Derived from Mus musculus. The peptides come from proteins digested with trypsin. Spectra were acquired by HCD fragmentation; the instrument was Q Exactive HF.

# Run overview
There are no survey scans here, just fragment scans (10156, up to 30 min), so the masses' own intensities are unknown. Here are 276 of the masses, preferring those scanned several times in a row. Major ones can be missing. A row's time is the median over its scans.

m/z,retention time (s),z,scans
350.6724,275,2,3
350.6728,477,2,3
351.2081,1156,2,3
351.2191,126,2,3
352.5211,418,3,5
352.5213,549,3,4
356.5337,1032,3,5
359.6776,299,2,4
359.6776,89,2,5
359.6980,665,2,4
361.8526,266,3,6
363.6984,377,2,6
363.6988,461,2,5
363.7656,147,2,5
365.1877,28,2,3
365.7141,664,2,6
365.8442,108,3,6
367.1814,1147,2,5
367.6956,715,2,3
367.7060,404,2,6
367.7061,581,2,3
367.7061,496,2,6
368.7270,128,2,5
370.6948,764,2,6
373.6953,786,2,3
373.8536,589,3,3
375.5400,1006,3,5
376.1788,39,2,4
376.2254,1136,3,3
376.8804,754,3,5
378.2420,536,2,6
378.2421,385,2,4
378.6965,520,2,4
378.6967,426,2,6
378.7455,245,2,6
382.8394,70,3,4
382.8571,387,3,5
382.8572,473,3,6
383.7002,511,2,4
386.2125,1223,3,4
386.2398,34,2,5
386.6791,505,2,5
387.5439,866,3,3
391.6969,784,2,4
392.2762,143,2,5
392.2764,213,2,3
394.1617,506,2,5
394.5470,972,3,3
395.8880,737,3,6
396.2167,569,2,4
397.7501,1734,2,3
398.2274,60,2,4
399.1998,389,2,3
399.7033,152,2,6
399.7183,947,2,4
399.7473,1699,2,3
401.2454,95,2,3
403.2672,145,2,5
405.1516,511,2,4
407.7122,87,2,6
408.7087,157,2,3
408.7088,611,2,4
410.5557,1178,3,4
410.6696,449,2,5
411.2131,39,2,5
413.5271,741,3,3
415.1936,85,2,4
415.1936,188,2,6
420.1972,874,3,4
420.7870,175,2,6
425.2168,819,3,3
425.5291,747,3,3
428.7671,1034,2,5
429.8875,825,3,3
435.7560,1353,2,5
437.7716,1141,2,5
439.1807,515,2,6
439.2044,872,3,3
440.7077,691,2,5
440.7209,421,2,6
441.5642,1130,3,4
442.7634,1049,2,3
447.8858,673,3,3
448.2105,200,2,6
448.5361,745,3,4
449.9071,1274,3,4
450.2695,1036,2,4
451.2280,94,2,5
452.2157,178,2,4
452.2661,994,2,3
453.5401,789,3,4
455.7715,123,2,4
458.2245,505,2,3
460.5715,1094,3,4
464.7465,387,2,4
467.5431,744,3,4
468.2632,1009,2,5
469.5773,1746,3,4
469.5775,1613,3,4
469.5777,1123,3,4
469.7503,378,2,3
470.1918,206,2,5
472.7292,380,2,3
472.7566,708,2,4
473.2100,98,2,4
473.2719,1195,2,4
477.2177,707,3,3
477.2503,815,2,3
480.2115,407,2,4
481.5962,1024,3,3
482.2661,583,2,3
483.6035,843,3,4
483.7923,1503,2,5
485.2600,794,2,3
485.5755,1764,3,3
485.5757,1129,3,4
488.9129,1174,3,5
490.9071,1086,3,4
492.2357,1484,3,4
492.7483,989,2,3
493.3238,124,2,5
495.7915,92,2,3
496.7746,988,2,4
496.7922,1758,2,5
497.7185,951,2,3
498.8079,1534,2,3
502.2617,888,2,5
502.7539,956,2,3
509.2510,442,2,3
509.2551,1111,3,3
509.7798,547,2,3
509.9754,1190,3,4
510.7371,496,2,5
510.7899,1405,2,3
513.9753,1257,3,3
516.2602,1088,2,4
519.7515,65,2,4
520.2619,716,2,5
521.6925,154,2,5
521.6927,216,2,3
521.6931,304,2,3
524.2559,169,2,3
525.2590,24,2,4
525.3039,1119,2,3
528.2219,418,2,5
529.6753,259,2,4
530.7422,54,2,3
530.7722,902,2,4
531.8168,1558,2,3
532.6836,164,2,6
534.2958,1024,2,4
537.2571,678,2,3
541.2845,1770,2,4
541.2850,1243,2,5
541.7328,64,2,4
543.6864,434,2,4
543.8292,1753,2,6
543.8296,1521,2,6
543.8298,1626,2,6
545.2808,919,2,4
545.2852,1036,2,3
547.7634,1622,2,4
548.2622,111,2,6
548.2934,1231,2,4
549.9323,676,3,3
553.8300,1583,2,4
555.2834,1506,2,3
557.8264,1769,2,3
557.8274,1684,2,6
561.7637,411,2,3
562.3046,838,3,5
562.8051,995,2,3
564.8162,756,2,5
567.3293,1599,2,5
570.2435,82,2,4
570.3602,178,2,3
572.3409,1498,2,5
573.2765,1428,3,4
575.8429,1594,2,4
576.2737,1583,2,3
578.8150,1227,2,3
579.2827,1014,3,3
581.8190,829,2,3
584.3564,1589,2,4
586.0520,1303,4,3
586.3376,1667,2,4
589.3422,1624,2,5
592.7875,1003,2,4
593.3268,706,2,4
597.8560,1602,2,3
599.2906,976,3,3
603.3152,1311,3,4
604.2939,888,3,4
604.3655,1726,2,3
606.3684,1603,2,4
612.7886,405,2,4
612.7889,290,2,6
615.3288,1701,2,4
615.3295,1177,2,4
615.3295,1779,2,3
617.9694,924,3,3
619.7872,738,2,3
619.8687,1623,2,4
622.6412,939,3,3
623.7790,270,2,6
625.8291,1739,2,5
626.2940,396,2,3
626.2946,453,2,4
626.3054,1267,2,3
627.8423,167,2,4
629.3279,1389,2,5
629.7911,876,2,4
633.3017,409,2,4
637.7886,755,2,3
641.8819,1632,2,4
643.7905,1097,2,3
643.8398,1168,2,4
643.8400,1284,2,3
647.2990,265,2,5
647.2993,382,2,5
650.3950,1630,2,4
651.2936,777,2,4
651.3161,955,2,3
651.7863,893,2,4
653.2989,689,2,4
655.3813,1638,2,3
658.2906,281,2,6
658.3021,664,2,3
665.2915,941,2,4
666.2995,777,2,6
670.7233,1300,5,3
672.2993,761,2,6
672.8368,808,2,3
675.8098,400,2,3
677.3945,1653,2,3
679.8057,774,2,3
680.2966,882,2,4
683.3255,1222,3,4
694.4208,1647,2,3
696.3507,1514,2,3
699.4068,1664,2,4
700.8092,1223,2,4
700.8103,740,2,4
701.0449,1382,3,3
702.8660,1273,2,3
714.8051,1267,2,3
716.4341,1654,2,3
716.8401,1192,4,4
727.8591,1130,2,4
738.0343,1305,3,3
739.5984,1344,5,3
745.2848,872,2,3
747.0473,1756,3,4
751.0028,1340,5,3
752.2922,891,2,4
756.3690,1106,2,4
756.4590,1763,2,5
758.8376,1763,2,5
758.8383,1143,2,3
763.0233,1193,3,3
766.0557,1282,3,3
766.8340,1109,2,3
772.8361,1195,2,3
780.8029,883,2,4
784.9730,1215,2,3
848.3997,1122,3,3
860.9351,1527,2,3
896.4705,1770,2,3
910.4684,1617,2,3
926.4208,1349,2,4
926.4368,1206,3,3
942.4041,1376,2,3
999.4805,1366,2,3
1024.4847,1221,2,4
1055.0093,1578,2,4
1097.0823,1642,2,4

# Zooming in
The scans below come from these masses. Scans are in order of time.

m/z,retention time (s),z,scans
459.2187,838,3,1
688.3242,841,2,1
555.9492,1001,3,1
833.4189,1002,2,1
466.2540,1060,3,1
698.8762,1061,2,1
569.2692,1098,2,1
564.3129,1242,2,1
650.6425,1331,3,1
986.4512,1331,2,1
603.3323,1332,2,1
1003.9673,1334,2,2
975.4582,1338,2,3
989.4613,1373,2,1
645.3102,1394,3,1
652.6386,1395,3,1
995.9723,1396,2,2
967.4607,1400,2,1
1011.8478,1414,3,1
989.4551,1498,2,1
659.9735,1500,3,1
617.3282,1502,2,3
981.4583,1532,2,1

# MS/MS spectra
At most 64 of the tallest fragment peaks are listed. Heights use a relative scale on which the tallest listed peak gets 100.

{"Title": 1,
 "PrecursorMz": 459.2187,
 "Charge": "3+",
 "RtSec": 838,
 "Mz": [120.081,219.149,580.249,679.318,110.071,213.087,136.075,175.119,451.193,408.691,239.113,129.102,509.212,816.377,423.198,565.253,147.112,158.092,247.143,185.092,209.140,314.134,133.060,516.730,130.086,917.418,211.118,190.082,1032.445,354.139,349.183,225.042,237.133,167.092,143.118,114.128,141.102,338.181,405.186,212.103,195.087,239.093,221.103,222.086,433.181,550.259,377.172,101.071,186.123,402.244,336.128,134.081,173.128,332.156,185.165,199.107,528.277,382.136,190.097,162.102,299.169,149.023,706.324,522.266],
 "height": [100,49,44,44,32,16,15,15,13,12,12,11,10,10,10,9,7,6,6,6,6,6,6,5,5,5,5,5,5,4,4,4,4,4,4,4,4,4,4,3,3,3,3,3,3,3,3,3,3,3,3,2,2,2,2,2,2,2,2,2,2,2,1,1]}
Best candidate: VFPDTHVAC(cam)SSR
Probability: 0.99
Peak annotations:
175.119  y1
349.183  y3
509.212  y4
580.249  y5
679.318  y6
816.377  y7
408.691  y7^2+
917.418  y8
1032.445  y9
516.730  y9^2+
565.253  y10^2+
377.172  y10^3+
247.143  b2
158.092  y1-NH3
332.156  y3-NH3
219.149  a2
185.092  internal PD-CO
209.140  internal HV-CO
211.118  internal TH-CO
213.087  internal PD
221.103  internal TH-H2O
237.133  internal HV
239.113  internal TH
314.134  internal PDT
336.128  internal DTH-H2O
338.181  internal THV
354.139  internal DTH
451.193  internal PDTH
550.259  internal PDTHV
110.071  immonium H
120.081  immonium F

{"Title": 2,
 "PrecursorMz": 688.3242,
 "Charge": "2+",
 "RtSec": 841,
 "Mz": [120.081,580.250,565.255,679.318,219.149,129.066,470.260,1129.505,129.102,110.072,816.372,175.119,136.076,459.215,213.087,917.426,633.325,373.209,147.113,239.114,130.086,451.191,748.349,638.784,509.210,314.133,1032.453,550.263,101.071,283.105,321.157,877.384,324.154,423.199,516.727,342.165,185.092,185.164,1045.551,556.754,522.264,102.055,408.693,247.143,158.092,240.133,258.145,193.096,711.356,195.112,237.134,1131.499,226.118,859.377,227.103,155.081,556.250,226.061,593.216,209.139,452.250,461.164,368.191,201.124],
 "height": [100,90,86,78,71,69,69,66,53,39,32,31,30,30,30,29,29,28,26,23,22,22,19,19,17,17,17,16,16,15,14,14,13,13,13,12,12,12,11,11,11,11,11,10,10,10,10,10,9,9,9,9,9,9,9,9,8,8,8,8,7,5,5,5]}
Same neutral mass as scan 1, in a different charge state and at about the same time. The peaks in common include scan 1's y5, y6, y7, y7^2+, y8, y9, y9^2+ and y10^2+.
Best candidate: VFPDTHVAC(cam)SSR
Probability: 0.99
Peak annotations:
175.119  y1
509.210  y4
580.250  y5
679.318  y6
816.372  y7
408.693  y7^2+
917.426  y8
1032.453  y9
516.727  y9^2+
1129.505  y10
565.255  y10^2+
638.784  y11^2+
247.143  b2
459.215  b4
158.092  y1-NH3
556.250  y10-H2O^2+
219.149  a2
185.092  internal PD-CO
209.139  internal HV-CO
213.087  internal PD
237.134  internal HV
239.114  internal TH
314.133  internal PDT
451.191  internal PDTH
550.263  internal PDTHV
110.072  immonium H
120.081  immonium F
556.754  y10-H2O^2+ 13C

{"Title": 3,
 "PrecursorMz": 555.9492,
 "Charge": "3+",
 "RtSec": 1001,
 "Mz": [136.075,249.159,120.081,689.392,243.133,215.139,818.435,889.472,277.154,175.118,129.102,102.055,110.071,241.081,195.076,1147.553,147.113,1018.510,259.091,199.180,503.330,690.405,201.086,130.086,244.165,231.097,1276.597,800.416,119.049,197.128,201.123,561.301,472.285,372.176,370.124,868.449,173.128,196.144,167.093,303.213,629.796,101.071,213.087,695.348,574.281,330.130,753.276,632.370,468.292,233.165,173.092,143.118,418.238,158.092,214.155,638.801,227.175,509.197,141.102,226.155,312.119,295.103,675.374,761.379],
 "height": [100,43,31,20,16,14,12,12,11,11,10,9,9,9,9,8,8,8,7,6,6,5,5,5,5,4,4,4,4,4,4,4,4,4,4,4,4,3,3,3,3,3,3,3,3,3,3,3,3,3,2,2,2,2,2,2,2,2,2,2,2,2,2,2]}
Best candidate: YLLEEEAEGETVRK
Probability: 0.99
Peak annotations:
147.113  y1
303.213  y2
503.330  y4
632.370  y5
689.392  y6
818.435  y7
889.472  y8
1018.510  y9
1147.553  y10
574.281  y10^2+
1276.597  y11
638.801  y11^2+
695.348  y12^2+
277.154  b2
129.102  y1-H2O
130.086  y1-NH3
800.416  y7-H2O
629.796  y11-H2O^2+
249.159  a2
173.092  internal EA-CO
173.128  internal TV-CO
199.180  internal LL-CO
201.086  internal EA
201.123  internal TV
213.087  internal ET-H2O
215.139  internal LE-CO
227.175  internal LL
231.097  internal ET
241.081  internal EE-H2O
243.133  internal LE
259.091  internal EE
312.119  internal EEA-H2O
330.130  internal EEA
372.176  internal LEE
102.055  immonium E
136.075  immonium Y

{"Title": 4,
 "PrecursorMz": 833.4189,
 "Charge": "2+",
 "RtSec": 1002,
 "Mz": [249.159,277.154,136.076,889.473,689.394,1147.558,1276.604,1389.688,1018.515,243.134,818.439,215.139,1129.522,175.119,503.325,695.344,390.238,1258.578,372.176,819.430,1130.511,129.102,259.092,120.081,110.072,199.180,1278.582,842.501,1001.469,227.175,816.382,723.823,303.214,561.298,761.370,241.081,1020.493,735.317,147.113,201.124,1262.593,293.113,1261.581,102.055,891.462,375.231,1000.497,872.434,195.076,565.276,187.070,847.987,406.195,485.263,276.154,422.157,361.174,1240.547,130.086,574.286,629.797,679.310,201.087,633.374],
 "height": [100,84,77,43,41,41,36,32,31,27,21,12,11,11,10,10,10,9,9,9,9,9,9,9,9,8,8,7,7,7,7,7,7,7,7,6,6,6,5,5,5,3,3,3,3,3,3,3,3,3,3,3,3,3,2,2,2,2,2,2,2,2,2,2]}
The same neutral mass as scan 3, at another charge and at about the same time. Shared peaks include that scan's y6, y7, y8, y9, y10, y10^2+, y11 and y12^2+.
Best candidate: YLLEEEAEGETVRK
Probability: 0.99
Peak annotations:
147.113  y1
303.214  y2
503.325  y4
689.394  y6
818.439  y7
889.473  y8
1018.515  y9
1147.558  y10
574.286  y10^2+
1276.604  y11
1389.688  y12
695.344  y12^2+
277.154  b2
390.238  b3
129.102  y1-H2O
130.086  y1-NH3
1000.497  y9-H2O
565.276  y10-H2O^2+
1258.578  y11-H2O
629.797  y11-H2O^2+
249.159  a2
187.070  internal EG
199.180  internal LL-CO
201.087  internal EA
201.124  internal TV
215.139  internal LE-CO
227.175  internal LL
241.081  internal EE-H2O
243.134  internal LE
259.092  internal EE
372.176  internal LEE
485.263  internal LLEE
102.055  immonium E
136.076  immonium Y

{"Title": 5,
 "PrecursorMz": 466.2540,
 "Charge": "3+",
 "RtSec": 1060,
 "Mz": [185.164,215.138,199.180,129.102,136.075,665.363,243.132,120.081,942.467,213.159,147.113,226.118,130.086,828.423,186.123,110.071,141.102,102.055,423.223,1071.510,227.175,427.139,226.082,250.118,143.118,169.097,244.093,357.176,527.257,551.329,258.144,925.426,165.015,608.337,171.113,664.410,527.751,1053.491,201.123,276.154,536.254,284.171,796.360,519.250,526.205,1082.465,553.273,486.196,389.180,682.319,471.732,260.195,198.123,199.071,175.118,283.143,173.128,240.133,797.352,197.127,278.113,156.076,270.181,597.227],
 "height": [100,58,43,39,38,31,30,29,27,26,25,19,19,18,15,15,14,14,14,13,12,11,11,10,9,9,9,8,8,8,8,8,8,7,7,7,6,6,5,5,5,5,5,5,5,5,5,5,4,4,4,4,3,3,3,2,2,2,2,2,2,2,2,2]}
Best candidate: VLLENYGK(cam)FEK
Probability: 0.75
Alternatives: something else, probability 0.25
Peak annotations:
147.113  y1
276.154  y2
423.223  y3
608.337  y4
665.363  y5
828.423  y6
942.467  y7
1071.510  y8
536.254  y8^2+
213.159  b2
129.102  y1-H2O
130.086  y1-NH3
258.144  y2-H2O
1053.491  y8-H2O
527.257  y8-H2O^2+
185.164  a2
199.180  internal LL-CO
215.138  internal LE-CO
226.082  internal EN-H2O
227.175  internal LL
243.132  internal LE
244.093  internal EN
250.118  internal NY-CO
278.113  internal NY
357.176  internal LEN
553.273  internal YGK(cam)F
102.055  immonium E
120.081  immonium F
136.075  immonium Y

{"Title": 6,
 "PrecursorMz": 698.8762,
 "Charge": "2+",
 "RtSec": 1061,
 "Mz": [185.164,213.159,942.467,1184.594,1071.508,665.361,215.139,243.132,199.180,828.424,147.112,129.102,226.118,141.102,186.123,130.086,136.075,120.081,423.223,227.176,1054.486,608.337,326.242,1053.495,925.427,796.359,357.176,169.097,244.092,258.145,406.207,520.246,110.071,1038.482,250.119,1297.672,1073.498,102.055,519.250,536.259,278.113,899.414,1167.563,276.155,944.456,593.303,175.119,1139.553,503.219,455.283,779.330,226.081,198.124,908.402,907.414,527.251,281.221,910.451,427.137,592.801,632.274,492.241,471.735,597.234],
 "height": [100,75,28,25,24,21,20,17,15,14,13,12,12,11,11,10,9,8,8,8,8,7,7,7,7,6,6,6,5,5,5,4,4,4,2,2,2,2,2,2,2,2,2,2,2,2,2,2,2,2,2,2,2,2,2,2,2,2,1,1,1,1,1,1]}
Best candidate: VLLENYGK(cam)FEK
Probability: 0.90
Peak annotations:
147.112  y1
276.155  y2
423.223  y3
608.337  y4
665.361  y5
828.424  y6
942.467  y7
471.735  y7^2+
1071.508  y8
536.259  y8^2+
1184.594  y9
592.801  y9^2+
1297.672  y10
213.159  b2
326.242  b3
455.283  b4
129.102  y1-H2O
130.086  y1-NH3
258.145  y2-H2O
406.207  y6-NH3^2+
1053.495  y8-H2O
1054.486  y8-NH3
527.251  y8-H2O^2+
1167.563  y9-NH3
185.164  a2
199.180  internal LL-CO
215.139  internal LE-CO
226.081  internal EN-H2O
227.176  internal LL
243.132  internal LE
244.092  internal EN
250.119  internal NY-CO
278.113  internal NY
357.176  internal LEN
520.246  internal NYGK(cam)
102.055  immonium E
120.081  immonium F
136.075  immonium Y
593.303  y9^2+ 13C

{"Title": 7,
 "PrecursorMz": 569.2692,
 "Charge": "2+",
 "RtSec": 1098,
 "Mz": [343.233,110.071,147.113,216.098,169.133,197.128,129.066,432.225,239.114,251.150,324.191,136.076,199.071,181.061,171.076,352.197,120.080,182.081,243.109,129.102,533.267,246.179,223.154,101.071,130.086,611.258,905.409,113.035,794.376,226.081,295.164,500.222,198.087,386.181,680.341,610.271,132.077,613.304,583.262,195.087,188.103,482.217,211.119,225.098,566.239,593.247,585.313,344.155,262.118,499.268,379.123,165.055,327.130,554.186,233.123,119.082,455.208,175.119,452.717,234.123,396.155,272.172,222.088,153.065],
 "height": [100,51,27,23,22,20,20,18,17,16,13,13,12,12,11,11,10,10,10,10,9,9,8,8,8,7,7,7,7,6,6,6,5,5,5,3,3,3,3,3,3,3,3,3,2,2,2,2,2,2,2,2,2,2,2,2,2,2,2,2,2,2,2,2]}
Best candidate: TNQNFTHLY
Probability: 0.99
Peak annotations:
182.081  y1
295.164  y2
432.225  y3
533.267  y4
680.341  y5
794.376  y6
216.098  b2
344.155  b3
905.409  y7-NH3
452.717  y7-H2O^2+
198.087  b2-H2O
199.071  b2-NH3
327.130  b3-NH3
188.103  a2
352.197  internal THL
386.181  internal FTH
499.268  internal FTHL
500.222  internal NFTH
101.071  immonium Q
110.071  immonium H
120.080  immonium F
136.076  immonium Y

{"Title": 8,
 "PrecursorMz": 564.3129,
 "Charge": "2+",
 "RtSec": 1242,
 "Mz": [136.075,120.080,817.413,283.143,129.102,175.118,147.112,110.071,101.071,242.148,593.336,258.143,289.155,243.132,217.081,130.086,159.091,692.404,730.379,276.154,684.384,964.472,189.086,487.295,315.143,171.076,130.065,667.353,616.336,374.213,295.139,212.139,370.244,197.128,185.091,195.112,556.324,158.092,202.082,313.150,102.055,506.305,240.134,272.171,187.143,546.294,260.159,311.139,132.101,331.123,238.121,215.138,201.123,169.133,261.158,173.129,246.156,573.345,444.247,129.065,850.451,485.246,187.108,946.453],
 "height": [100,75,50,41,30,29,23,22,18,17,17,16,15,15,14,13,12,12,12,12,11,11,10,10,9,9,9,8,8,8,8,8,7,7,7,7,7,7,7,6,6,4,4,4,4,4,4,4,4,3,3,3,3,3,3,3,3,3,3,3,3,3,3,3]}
Best candidate: KLQWQPSQL
Probability: 0.80
Alternatives: something else, probability 0.20
Peak annotations:
132.101  y1
260.159  y2
444.247  y4
370.244  b3
556.324  b4
684.384  b5
242.148  y2-H2O
243.132  y2-NH3
667.353  b5-NH3
850.451  b7-H2O
101.071  immonium Q
159.091  immonium W

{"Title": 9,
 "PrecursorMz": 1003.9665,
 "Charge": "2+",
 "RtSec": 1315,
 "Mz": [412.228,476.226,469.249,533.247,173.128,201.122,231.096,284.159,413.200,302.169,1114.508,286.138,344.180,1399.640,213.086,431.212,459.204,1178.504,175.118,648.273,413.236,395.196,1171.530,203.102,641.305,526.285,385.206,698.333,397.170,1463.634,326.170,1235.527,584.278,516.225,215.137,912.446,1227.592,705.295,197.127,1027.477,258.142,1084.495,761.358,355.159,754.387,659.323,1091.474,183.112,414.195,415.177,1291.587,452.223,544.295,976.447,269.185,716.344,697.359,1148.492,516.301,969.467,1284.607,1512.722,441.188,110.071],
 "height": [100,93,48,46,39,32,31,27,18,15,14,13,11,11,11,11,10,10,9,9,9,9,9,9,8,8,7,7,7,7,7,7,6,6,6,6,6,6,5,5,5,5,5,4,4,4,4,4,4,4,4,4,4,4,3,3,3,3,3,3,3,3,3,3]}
Best candidate: SLTELD(cam)LSDNTLGDPGM(ox)R
Probability: 0.75
Alternatives: something else, probability 0.25
Peak annotations:
175.118  y1
476.226  y4
648.273  y6
761.358  y7
976.447  y9
1091.474  y10
1178.504  y11
1291.587  y12
1463.634  y13
201.122  b2
302.169  b3
431.212  b4
544.295  b5
716.344  b6
412.228  y4-CH4SO
459.204  y4-NH3
584.278  y6-CH4SO
697.359  y7-CH4SO
912.446  y9-CH4SO
1027.477  y10-CH4SO
1114.508  y11-CH4SO
1227.592  y12-CH4SO
1512.722  y14-CH4SO
183.112  b2-H2O
284.159  b3-H2O
413.200  b4-H2O
526.285  b5-H2O
698.333  b6-H2O
1399.640  b13-NH3
173.128  a2
516.301  a5
197.127  internal LT-H2O
203.102  internal TE-CO
213.086  internal DP
215.137  internal LT
231.096  internal TE
258.142  internal LD(cam)-CO
286.138  internal LD(cam)
326.170  internal LTE-H2O
344.180  internal LTE
397.170  internal ELD(cam)-H2O
415.177  internal ELD(cam)
516.225  internal TELD(cam)

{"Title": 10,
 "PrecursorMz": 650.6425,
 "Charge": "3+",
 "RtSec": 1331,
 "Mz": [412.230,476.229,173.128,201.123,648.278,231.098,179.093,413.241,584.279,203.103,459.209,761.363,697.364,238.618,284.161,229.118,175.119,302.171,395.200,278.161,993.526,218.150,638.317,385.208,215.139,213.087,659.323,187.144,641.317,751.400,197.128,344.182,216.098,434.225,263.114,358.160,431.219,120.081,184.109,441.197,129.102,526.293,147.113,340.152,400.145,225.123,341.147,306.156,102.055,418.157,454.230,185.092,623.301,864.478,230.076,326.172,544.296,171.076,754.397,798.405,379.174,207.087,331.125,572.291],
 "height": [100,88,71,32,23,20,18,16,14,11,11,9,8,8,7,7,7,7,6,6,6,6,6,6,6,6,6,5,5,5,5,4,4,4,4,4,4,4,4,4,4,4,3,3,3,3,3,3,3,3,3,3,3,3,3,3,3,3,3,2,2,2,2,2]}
Best candidate: SLTELDLSDNTLGDPGM(ox)R
Probability: 0.95
Peak annotations:
175.119  y1
379.174  y3
476.229  y4
238.618  y4^2+
648.278  y6
761.363  y7
201.123  b2
302.171  b3
544.296  b5
659.323  b6
412.230  y4-CH4SO
584.279  y6-CH4SO
697.364  y7-CH4SO
798.405  y8-CH4SO
284.161  b3-H2O
641.317  b6-H2O
754.397  b7-H2O
173.128  a2
185.092  internal DP-CO
187.144  internal LT-CO
197.128  internal LT-H2O
203.103  internal TE-CO
213.087  internal DP
215.139  internal LT
216.098  internal NT
229.118  internal LD
230.076  internal DN
231.098  internal TE
326.172  internal LTE-H2O
331.125  internal DNT
340.152  internal ELD-H2O
344.182  internal LTE
358.160  internal ELD
418.157  internal SDNT
459.209  internal TELD
102.055  immonium E

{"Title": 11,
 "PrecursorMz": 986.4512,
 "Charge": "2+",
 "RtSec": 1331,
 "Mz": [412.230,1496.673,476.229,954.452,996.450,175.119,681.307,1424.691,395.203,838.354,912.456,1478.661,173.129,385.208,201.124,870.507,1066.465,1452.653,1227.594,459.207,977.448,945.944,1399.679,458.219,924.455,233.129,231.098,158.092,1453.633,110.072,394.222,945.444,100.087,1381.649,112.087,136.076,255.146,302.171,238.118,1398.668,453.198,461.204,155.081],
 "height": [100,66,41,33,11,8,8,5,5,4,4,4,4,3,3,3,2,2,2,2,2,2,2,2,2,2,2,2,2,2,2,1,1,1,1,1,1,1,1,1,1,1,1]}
Best candidate: SLTELDLSDNTLGDPGM(ox)R, carrying a sodium ion in place of a proton (+21.982 Da) at an undetermined site
Probability: 0.35
Alternatives: SLTELDLSDNTLGDP(ox)GMR with a sodium ion in place of a proton (+21.982 Da); the site is not settled, probability 0.05; something else, probability 0.60
Peak annotations (best match):
175.119  y1
476.229  y4
201.124  b2
302.171  b3
453.198  b4
681.307  b6
996.450  b9
1381.649  b13
1496.673  b14
158.092  y1-NH3
412.230  y4-CH4SO
458.219  y4-H2O
459.207  y4-NH3
912.456  y9-CH4SO
1227.594  y12-CH4SO
1478.661  b14-H2O
173.129  a2
954.452  parent-CH4SO^2+
977.448  parent-H2O^2+
155.081  internal PG
112.087  immonium R-NH3

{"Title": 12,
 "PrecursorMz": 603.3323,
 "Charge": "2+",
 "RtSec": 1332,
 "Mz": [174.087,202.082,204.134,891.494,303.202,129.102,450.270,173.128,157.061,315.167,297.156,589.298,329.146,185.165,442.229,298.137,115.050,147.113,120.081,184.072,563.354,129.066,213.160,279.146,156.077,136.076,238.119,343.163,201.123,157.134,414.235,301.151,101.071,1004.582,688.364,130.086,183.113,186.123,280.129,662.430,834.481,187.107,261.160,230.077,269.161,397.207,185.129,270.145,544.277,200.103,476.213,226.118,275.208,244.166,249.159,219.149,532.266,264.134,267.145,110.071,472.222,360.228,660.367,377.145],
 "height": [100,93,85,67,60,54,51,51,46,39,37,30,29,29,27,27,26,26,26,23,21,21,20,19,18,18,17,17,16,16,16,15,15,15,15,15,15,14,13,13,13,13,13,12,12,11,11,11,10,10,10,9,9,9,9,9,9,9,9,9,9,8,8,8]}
Best candidate: NSLGGDVLFVGK
Probability: 0.99
Peak annotations:
147.113  y1
204.134  y2
303.202  y3
450.270  y4
563.354  y5
662.430  y6
891.494  y9
1004.582  y10
202.082  b2
315.167  b3
129.102  y1-H2O
130.086  y1-NH3
186.123  y2-H2O
187.107  y2-NH3
184.072  b2-H2O
297.156  b3-H2O
298.137  b3-NH3
174.087  a2
115.050  internal GG
173.128  internal SL-CO
183.113  internal SL-H2O
185.165  internal VL-CO
201.123  internal SL
213.160  internal VL
230.077  internal GGD
261.160  internal LF
329.146  internal GGDV
343.163  internal LGGD
360.228  internal VLF
120.081  immonium F

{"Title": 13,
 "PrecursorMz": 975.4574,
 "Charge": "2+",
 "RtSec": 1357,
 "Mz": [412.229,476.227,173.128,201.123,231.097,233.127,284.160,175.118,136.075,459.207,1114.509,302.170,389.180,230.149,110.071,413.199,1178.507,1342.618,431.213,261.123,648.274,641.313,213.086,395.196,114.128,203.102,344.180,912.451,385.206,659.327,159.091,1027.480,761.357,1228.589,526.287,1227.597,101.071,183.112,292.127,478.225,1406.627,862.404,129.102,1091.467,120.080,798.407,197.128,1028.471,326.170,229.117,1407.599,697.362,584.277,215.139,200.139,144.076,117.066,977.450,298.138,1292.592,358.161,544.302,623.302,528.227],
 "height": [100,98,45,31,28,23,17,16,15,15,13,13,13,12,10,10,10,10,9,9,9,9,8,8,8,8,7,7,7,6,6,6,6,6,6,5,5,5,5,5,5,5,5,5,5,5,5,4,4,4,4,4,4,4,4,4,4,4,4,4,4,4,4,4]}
The same neutral mass as scan 10, in a different charge state and at about the same time. Shared peaks include that scan's b2, b3, b6, y1, y4, y6 and y7.
Best candidate: SLTELDLSDNTLGDPGM(ox)R
Probability: 0.90
Alternatives: SLTELDLSDNTLGDP(ox)GMR, probability 0.10
Peak annotations (best match):
175.118  y1
476.227  y4
648.274  y6
761.357  y7
862.404  y8
1091.467  y10
1178.507  y11
1406.627  y13
201.123  b2
302.170  b3
431.213  b4
659.327  b6
412.229  y4-CH4SO
584.277  y6-CH4SO
697.362  y7-CH4SO
798.407  y8-CH4SO
912.451  y9-CH4SO
1027.480  y10-CH4SO
1114.509  y11-CH4SO
1227.597  y12-CH4SO
1342.618  y13-CH4SO
183.112  b2-H2O
284.160  b3-H2O
413.199  b4-H2O
526.287  b5-H2O
641.313  b6-H2O
173.128  a2
197.128  internal LT-H2O
203.102  internal TE-CO
213.086  internal DP
215.139  internal LT
229.117  internal LD
231.097  internal TE
326.170  internal LTE-H2O
344.180  internal LTE
358.161  internal ELD
459.207  internal TELD

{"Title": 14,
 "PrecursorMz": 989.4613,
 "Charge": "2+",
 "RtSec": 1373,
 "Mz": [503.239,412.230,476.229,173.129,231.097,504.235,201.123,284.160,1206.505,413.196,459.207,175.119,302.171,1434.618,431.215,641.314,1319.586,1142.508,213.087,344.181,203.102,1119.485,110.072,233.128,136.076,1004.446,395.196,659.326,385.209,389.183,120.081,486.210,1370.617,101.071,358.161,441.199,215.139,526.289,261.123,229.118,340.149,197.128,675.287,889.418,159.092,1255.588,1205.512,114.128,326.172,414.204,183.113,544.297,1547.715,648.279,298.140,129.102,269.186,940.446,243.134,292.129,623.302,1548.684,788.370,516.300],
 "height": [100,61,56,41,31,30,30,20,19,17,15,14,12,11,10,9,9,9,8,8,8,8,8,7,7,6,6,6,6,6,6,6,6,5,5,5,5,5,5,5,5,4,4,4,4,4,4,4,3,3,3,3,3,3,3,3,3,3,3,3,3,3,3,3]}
Against scan 10, this peptide measures about 28.00 Da heavier. The peaks in common include that scan's b2, b3, b5, b6, y1, y4 and y6.
Best candidate: SLTELDLSDNT(fo)LGDPGM(ox)R
Probability: 0.75
Alternatives: SLTELDLSDNT(fo)LGDP(ox)GMR, probability 0.10; something else, probability 0.15
Peak annotations (best match):
175.119  y1
476.229  y4
648.279  y6
1004.446  y9
1119.485  y10
1206.505  y11
1319.586  y12
1434.618  y13
1547.715  y14
201.123  b2
302.171  b3
431.215  b4
544.297  b5
659.326  b6
412.230  y4-CH4SO
459.207  y4-NH3
940.446  y9-CH4SO
1142.508  y11-CH4SO
1255.588  y12-CH4SO
183.113  b2-H2O
284.160  b3-H2O
526.289  b5-H2O
641.314  b6-H2O
1370.617  b13-NH3
173.129  a2
516.300  a5
197.128  internal LT-H2O
203.102  internal TE-CO
213.087  internal DP
215.139  internal LT
229.118  internal LD
231.097  internal TE
243.134  internal EL
326.172  internal LTE-H2O
340.149  internal ELD-H2O
344.181  internal LTE
358.161  internal ELD

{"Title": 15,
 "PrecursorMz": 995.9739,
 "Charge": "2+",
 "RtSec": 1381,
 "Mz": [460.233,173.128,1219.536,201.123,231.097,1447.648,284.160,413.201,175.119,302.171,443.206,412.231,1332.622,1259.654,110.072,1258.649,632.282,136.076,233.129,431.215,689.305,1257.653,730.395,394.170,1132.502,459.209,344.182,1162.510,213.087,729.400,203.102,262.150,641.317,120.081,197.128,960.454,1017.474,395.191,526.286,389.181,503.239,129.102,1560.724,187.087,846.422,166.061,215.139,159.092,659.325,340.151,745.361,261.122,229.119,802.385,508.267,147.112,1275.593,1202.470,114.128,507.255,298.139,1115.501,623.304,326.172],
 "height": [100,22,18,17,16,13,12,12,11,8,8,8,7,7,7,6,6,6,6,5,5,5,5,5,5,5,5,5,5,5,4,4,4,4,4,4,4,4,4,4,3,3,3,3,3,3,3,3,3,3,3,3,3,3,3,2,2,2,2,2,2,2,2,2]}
Against scan 10, this peptide measures about 41.03 Da heavier. Shared peaks include scan 10's b2, b3, b6 and y1. Moved by the same mass: that scan's y6 to 689.305, y7 to 802.385.
Best candidate: SLTELDLSDNTLGD(cam)PGMR
Probability: 0.60
Alternatives: SLTELDLSD(cam)NTLGDPGMR, probability 0.10; something else, probability 0.30
Peak annotations (best match):
175.119  y1
460.233  y4
632.282  y5
689.305  y6
802.385  y7
1017.474  y9
1132.502  y10
1219.536  y11
1332.622  y12
1447.648  y13
1560.724  y14
201.123  b2
302.171  b3
431.215  b4
659.325  b6
443.206  y4-NH3
284.160  b3-H2O
413.201  b4-H2O
526.286  b5-H2O
641.317  b6-H2O
173.128  a2
197.128  internal LT-H2O
203.102  internal TE-CO
213.087  internal TE-H2O
215.139  internal LT
229.119  internal LD
231.097  internal TE
326.172  internal LTE-H2O
344.182  internal LTE
459.209  internal TELD

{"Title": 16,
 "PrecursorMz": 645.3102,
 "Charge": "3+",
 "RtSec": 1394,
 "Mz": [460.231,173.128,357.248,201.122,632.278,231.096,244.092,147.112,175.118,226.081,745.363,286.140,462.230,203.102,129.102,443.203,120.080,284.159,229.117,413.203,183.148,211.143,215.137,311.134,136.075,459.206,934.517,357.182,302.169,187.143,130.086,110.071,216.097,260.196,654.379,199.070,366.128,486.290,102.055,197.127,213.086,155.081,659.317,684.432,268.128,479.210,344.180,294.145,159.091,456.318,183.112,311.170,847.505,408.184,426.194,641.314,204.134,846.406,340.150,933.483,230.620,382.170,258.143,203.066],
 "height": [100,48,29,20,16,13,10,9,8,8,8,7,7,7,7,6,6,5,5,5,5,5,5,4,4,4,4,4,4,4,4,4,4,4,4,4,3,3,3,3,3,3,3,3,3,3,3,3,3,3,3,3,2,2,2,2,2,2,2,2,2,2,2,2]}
Against scan 13, this peptide measures about 15.99 Da lighter. The peaks in common include that scan's b2, b3, b6 and y1. Moved by the same mass: that scan's y4 to 460.231, y6 to 632.278, y7 to 745.363, y8 to 846.406.
Best candidate: SLTELDLSDNTLGDPGMR
Probability: 0.90
Peak annotations:
175.118  y1
460.231  y4
230.620  y4^2+
632.278  y6
745.363  y7
846.406  y8
201.122  b2
302.169  b3
659.317  b6
443.203  y4-NH3
183.112  b2-H2O
284.159  b3-H2O
413.203  b4-H2O
641.314  b6-H2O
173.128  a2
155.081  internal PG
187.143  internal LT-CO
197.127  internal LT-H2O
203.066  internal SD
203.102  internal TE-CO
213.086  internal DP
215.137  internal LT
216.097  internal NT
229.117  internal LD
231.096  internal TE
286.140  internal LGD
344.180  internal LTE
459.206  internal TELD
102.055  immonium E

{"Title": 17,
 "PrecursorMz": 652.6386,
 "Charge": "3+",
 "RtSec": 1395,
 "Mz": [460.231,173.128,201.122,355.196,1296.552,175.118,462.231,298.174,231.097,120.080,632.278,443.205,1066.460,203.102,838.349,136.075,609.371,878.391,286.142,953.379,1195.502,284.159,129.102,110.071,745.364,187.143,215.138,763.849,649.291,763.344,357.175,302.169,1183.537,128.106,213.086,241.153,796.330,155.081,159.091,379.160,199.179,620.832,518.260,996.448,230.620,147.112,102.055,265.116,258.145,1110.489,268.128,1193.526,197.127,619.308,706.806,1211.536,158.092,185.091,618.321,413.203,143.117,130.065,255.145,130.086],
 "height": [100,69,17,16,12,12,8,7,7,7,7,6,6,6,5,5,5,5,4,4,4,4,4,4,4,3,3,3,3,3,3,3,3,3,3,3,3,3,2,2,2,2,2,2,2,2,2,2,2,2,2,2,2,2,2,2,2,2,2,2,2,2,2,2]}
Compared with scan 16, the neutral mass is about 21.99 Da heavier. Shared peaks include scan 16's b2, b3, y1, y4, y4^2+, y6 and y7.
Best candidate: SLTELDLSDNTLGDPGMR + a sodium ion in place of a proton (+21.982 Da) (site open)
Probability: 0.90
Peak annotations:
175.118  y1
460.231  y4
230.620  y4^2+
632.278  y6
745.364  y7
649.291  y12^2+
706.806  y13^2+
763.344  y14^2+
878.391  y16^2+
201.122  b2
302.169  b3
996.448  b9
1110.489  b10
1211.536  b11
158.092  y1-NH3
443.205  y4-NH3
284.159  b3-H2O
413.203  b4-H2O
1193.526  b11-H2O
173.128  a2
1183.537  a11
155.081  internal PG
185.091  internal DP-CO
187.143  internal LT-CO
197.127  internal LT-H2O
203.102  internal TE-CO
213.086  internal DP
215.138  internal LT
231.097  internal TE
102.055  immonium E
763.849  y14^2+ 13C

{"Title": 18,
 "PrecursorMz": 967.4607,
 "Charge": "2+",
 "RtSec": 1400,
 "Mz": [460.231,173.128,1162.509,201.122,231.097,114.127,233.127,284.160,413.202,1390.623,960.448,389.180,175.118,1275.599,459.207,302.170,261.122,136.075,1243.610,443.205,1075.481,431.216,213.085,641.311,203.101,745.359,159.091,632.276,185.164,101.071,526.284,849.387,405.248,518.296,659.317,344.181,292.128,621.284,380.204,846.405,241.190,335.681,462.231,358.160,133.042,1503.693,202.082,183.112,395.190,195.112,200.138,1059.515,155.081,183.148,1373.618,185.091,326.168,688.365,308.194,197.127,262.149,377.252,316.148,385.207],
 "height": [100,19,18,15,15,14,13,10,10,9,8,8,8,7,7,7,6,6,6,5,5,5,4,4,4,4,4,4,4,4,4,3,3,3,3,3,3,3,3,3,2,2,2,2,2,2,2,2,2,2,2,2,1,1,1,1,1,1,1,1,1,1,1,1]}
The same neutral mass as scan 16, in a different charge state and at about the same time. Recurring here: that scan's b2, b3, b6, y1, y4, y6, y7 and y8.
Best candidate: SLTELDLSDNTLGDPGMR
Probability: 0.99
Peak annotations:
175.118  y1
460.231  y4
632.276  y6
745.359  y7
846.405  y8
960.448  y9
1075.481  y10
1162.509  y11
1275.599  y12
1390.623  y13
1503.693  y14
201.122  b2
302.170  b3
431.216  b4
659.317  b6
443.205  y4-NH3
1373.618  y13-NH3
183.112  b2-H2O
284.160  b3-H2O
413.202  b4-H2O
526.284  b5-H2O
641.311  b6-H2O
173.128  a2
155.081  internal PG
185.091  internal DP-CO
203.101  internal TE-CO
213.085  internal DP
231.097  internal TE
316.148  internal DLS
326.168  internal LTE-H2O
344.181  internal LTE
358.160  internal ELD
459.207  internal TELD

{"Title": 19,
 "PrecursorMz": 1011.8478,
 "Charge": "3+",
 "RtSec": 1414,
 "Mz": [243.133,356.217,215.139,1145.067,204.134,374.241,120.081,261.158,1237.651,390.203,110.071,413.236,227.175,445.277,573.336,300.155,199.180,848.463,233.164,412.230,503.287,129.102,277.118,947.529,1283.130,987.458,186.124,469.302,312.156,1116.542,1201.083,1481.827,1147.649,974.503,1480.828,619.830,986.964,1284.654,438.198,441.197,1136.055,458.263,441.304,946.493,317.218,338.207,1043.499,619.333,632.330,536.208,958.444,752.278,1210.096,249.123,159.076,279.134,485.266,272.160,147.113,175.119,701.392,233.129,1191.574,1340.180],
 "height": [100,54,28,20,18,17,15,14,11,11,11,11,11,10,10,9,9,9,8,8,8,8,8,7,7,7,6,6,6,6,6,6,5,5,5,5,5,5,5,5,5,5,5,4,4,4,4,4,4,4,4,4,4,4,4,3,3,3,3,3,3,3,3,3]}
Best candidate: LELLFEPEDGH(cam)SEPVHTVVFQGAAGIGK
Probability: 0.35
Alternatives: LELLFEPEDGHSE(cam)PVHTVVFQGAAGIGK, probability 0.30; something else, probability 0.35
Peak annotations (best match):
147.113  y1
204.134  y2
317.218  y3
374.241  y4
445.277  y5
573.336  y7
701.392  y8
848.463  y9
947.529  y10
1147.649  y12
1480.828  y15
974.503  y19^2+
1145.067  y22^2+
1283.130  y24^2+
243.133  b2
356.217  b3
469.302  b4
129.102  y1-H2O
186.124  y2-H2O
1136.055  y22-H2O^2+
1201.083  y23-NH3^2+
338.207  b3-H2O
215.139  a2
441.304  a4
199.180  internal LL-CO
227.175  internal LL
233.164  internal LF-CO
249.123  internal FE-CO
261.158  internal LF
277.118  internal FE
390.203  internal LFE
503.287  internal ELLF
110.071  immonium H
120.081  immonium F
1481.827  y15 13C

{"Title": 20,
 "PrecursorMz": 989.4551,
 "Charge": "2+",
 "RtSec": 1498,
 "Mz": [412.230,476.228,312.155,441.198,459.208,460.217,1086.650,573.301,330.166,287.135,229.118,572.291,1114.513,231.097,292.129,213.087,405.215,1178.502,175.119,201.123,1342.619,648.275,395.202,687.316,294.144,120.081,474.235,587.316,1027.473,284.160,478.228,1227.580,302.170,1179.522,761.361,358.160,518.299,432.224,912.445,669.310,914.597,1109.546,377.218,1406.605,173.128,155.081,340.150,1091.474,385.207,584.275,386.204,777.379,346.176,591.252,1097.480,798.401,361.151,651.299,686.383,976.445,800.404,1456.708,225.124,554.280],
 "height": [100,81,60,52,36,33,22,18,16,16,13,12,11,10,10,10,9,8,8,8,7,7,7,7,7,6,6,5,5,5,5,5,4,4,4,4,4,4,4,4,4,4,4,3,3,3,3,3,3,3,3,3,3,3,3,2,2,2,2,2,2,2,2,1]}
Relative to scan 10, the neutral mass is about 27.99 Da heavier. The peaks in common include scan 10's y1, y4, y6 and y7. Moved by the same mass: scan 10's b2 to 229.118, b3 to 330.166, b5 to 572.291, b6 to 687.316.
Best candidate: (fo)-SLTELDLSDNTLGDPGM(ox)R
Probability: 0.80
Alternatives: (fo)-SLTELDLSDNTLGDP(ox)GMR, probability 0.05
Peak annotations (best match):
175.119  y1
476.228  y4
591.252  y5
648.275  y6
761.361  y7
976.445  y9
1091.474  y10
1178.502  y11
1406.605  y13
229.118  b2
330.166  b3
459.208  b4
572.291  b5
687.316  b6
800.404  b7
412.230  y4-CH4SO
584.275  y6-CH4SO
912.445  y9-CH4SO
1027.473  y10-CH4SO
1114.513  y11-CH4SO
1342.619  y13-CH4SO
312.155  b3-H2O
441.198  b4-H2O
554.280  b5-H2O
669.310  b6-H2O
201.123  a2
302.170  a3
155.081  internal PG
213.087  internal DP
231.097  internal TE
340.150  internal ELD-H2O
358.160  internal ELD
386.204  internal NTLG

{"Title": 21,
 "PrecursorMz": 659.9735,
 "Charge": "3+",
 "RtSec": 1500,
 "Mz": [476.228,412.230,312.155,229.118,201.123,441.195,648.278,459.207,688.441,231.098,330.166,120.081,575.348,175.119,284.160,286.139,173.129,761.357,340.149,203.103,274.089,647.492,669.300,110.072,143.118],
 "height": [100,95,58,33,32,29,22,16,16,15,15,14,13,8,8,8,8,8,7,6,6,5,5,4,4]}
Best candidate: (fo)-SLTELDLSDNTLGDPGM(ox)R
Probability: 0.30
Alternatives: something else, probability 0.70
Peak annotations:
175.119  y1
476.228  y4
648.278  y6
761.357  y7
229.118  b2
330.166  b3
459.207  b4
412.230  y4-CH4SO
312.155  b3-H2O
441.195  b4-H2O
669.300  b6-H2O
201.123  a2
203.103  internal TE-CO
231.098  internal TE
286.139  internal LGD

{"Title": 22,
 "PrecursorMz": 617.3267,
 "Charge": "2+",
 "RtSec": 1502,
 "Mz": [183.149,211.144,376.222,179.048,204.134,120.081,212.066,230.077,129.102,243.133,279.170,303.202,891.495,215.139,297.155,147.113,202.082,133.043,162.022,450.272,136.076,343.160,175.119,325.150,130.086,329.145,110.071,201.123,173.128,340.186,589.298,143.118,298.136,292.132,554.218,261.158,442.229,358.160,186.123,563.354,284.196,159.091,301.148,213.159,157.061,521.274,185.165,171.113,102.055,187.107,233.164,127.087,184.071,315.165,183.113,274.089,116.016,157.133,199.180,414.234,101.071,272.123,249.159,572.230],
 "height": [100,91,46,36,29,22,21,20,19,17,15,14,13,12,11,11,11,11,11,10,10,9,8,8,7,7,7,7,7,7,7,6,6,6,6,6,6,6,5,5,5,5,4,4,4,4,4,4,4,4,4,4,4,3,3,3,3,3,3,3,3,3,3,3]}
Against scan 12, the neutral mass is about 27.99 Da heavier. Shared peaks include that scan's y1, y2, y3, y4, y5 and y9. Moved by the same mass: scan 12's b2 to 230.077, b3 to 343.160.
Best candidate: (fo)-NSLGGDVLFVGK
Probability: 0.85
Alternatives: NS(fo)LGGDVLFVGK, probability 0.05
Peak annotations (best match):
147.113  y1
204.134  y2
303.202  y3
450.272  y4
563.354  y5
891.495  y9
230.077  b2
343.160  b3
572.230  b6
129.102  y1-H2O
130.086  y1-NH3
186.123  y2-H2O
187.107  y2-NH3
212.066  b2-H2O
325.150  b3-H2O
554.218  b6-H2O
202.082  a2
315.165  a3
272.123  internal GDV
329.145  internal GGDV
120.081  immonium F

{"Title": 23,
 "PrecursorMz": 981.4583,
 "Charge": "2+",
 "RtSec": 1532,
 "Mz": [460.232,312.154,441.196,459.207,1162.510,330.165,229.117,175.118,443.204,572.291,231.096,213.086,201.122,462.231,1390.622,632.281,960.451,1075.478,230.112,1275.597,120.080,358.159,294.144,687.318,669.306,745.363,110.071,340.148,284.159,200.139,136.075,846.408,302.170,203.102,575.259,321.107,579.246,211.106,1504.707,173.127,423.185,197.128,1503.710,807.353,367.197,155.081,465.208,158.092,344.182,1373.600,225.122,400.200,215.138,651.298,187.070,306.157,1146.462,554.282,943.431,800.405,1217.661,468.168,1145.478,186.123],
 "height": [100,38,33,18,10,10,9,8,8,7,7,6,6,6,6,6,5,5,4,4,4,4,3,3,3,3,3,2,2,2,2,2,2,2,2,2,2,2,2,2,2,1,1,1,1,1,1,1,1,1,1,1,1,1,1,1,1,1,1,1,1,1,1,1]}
Relative to scan 16, this peptide measures about 27.99 Da heavier. Recurring here: that scan's y1, y4, y6, y7 and y8. Moved by the same mass: scan 16's b2 to 229.117, b3 to 330.165, b6 to 687.318.
Best candidate: (fo)-SLTELDLSDNTLGDPGMR
Probability: 0.85
Alternatives: something else, probability 0.15
Peak annotations:
175.118  y1
306.157  y2
460.232  y4
575.259  y5
632.281  y6
745.363  y7
846.408  y8
960.451  y9
1075.478  y10
1162.510  y11
1275.597  y12
1390.622  y13
1503.710  y14
229.117  b2
330.165  b3
459.207  b4
572.291  b5
687.318  b6
800.405  b7
158.092  y1-NH3
443.204  y4-NH3
943.431  y9-NH3
1145.478  y11-NH3
1373.600  y13-NH3
211.106  b2-H2O
312.154  b3-H2O
441.196  b4-H2O
554.282  b5-H2O
669.306  b6-H2O
201.122  a2
302.170  a3
155.081  internal PG
197.128  internal LT-H2O
203.102  internal TE-CO
213.086  internal DP
215.138  internal LT
231.096  internal TE
340.148  internal ELD-H2O
344.182  internal LTE
358.159  internal ELD
1504.707  y14 13C

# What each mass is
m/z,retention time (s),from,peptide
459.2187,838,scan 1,VFPDTHVAC(cam)SSR
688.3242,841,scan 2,VFPDTHVAC(cam)SSR
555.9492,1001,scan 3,YLLEEEAEGETVRK
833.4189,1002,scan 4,YLLEEEAEGETVRK
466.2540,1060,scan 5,VLLENYGK(cam)FEK (uncertain)
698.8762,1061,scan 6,VLLENYGK(cam)FEK
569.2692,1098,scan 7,TNQNFTHLY
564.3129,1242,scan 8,KLQWQPSQL (uncertain)
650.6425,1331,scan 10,SLTELDLSDNTLGDPGM(ox)R
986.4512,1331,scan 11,SLTELDLSDNTLGDPGM(ox)R with a sodium ion in place of a proton (+21.982 Da) (unlocalised) (only a guess)
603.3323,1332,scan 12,NSLGGDVLFVGK
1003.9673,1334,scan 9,SLTELD(cam)LSDNTLGDPGM(ox)R (uncertain)
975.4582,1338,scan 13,SLTELDLSDNTLGDPGM(ox)R (site uncertain)
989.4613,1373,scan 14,SLTELDLSDNT(fo)LGDPGM(ox)R (site uncertain)
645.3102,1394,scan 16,SLTELDLSDNTLGDPGMR
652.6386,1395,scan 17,SLTELDLSDNTLGDPGMR + a sodium ion in place of a proton (+21.982 Da) (site open)
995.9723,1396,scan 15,SLTELDLSDNTLGD(cam)PGMR (uncertain)
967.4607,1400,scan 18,SLTELDLSDNTLGDPGMR
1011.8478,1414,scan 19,LELLFEPEDGH(cam)SEPVHTVVFQGAAGIGK (only a guess)
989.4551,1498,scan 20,(fo)-SLTELDLSDNTLGDPGM(ox)R (site uncertain)
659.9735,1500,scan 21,(fo)-SLTELDLSDNTLGDPGM(ox)R (only a guess)
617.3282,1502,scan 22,(fo)-NSLGGDVLFVGK (site uncertain)
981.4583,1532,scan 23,(fo)-SLTELDLSDNTLGDPGMR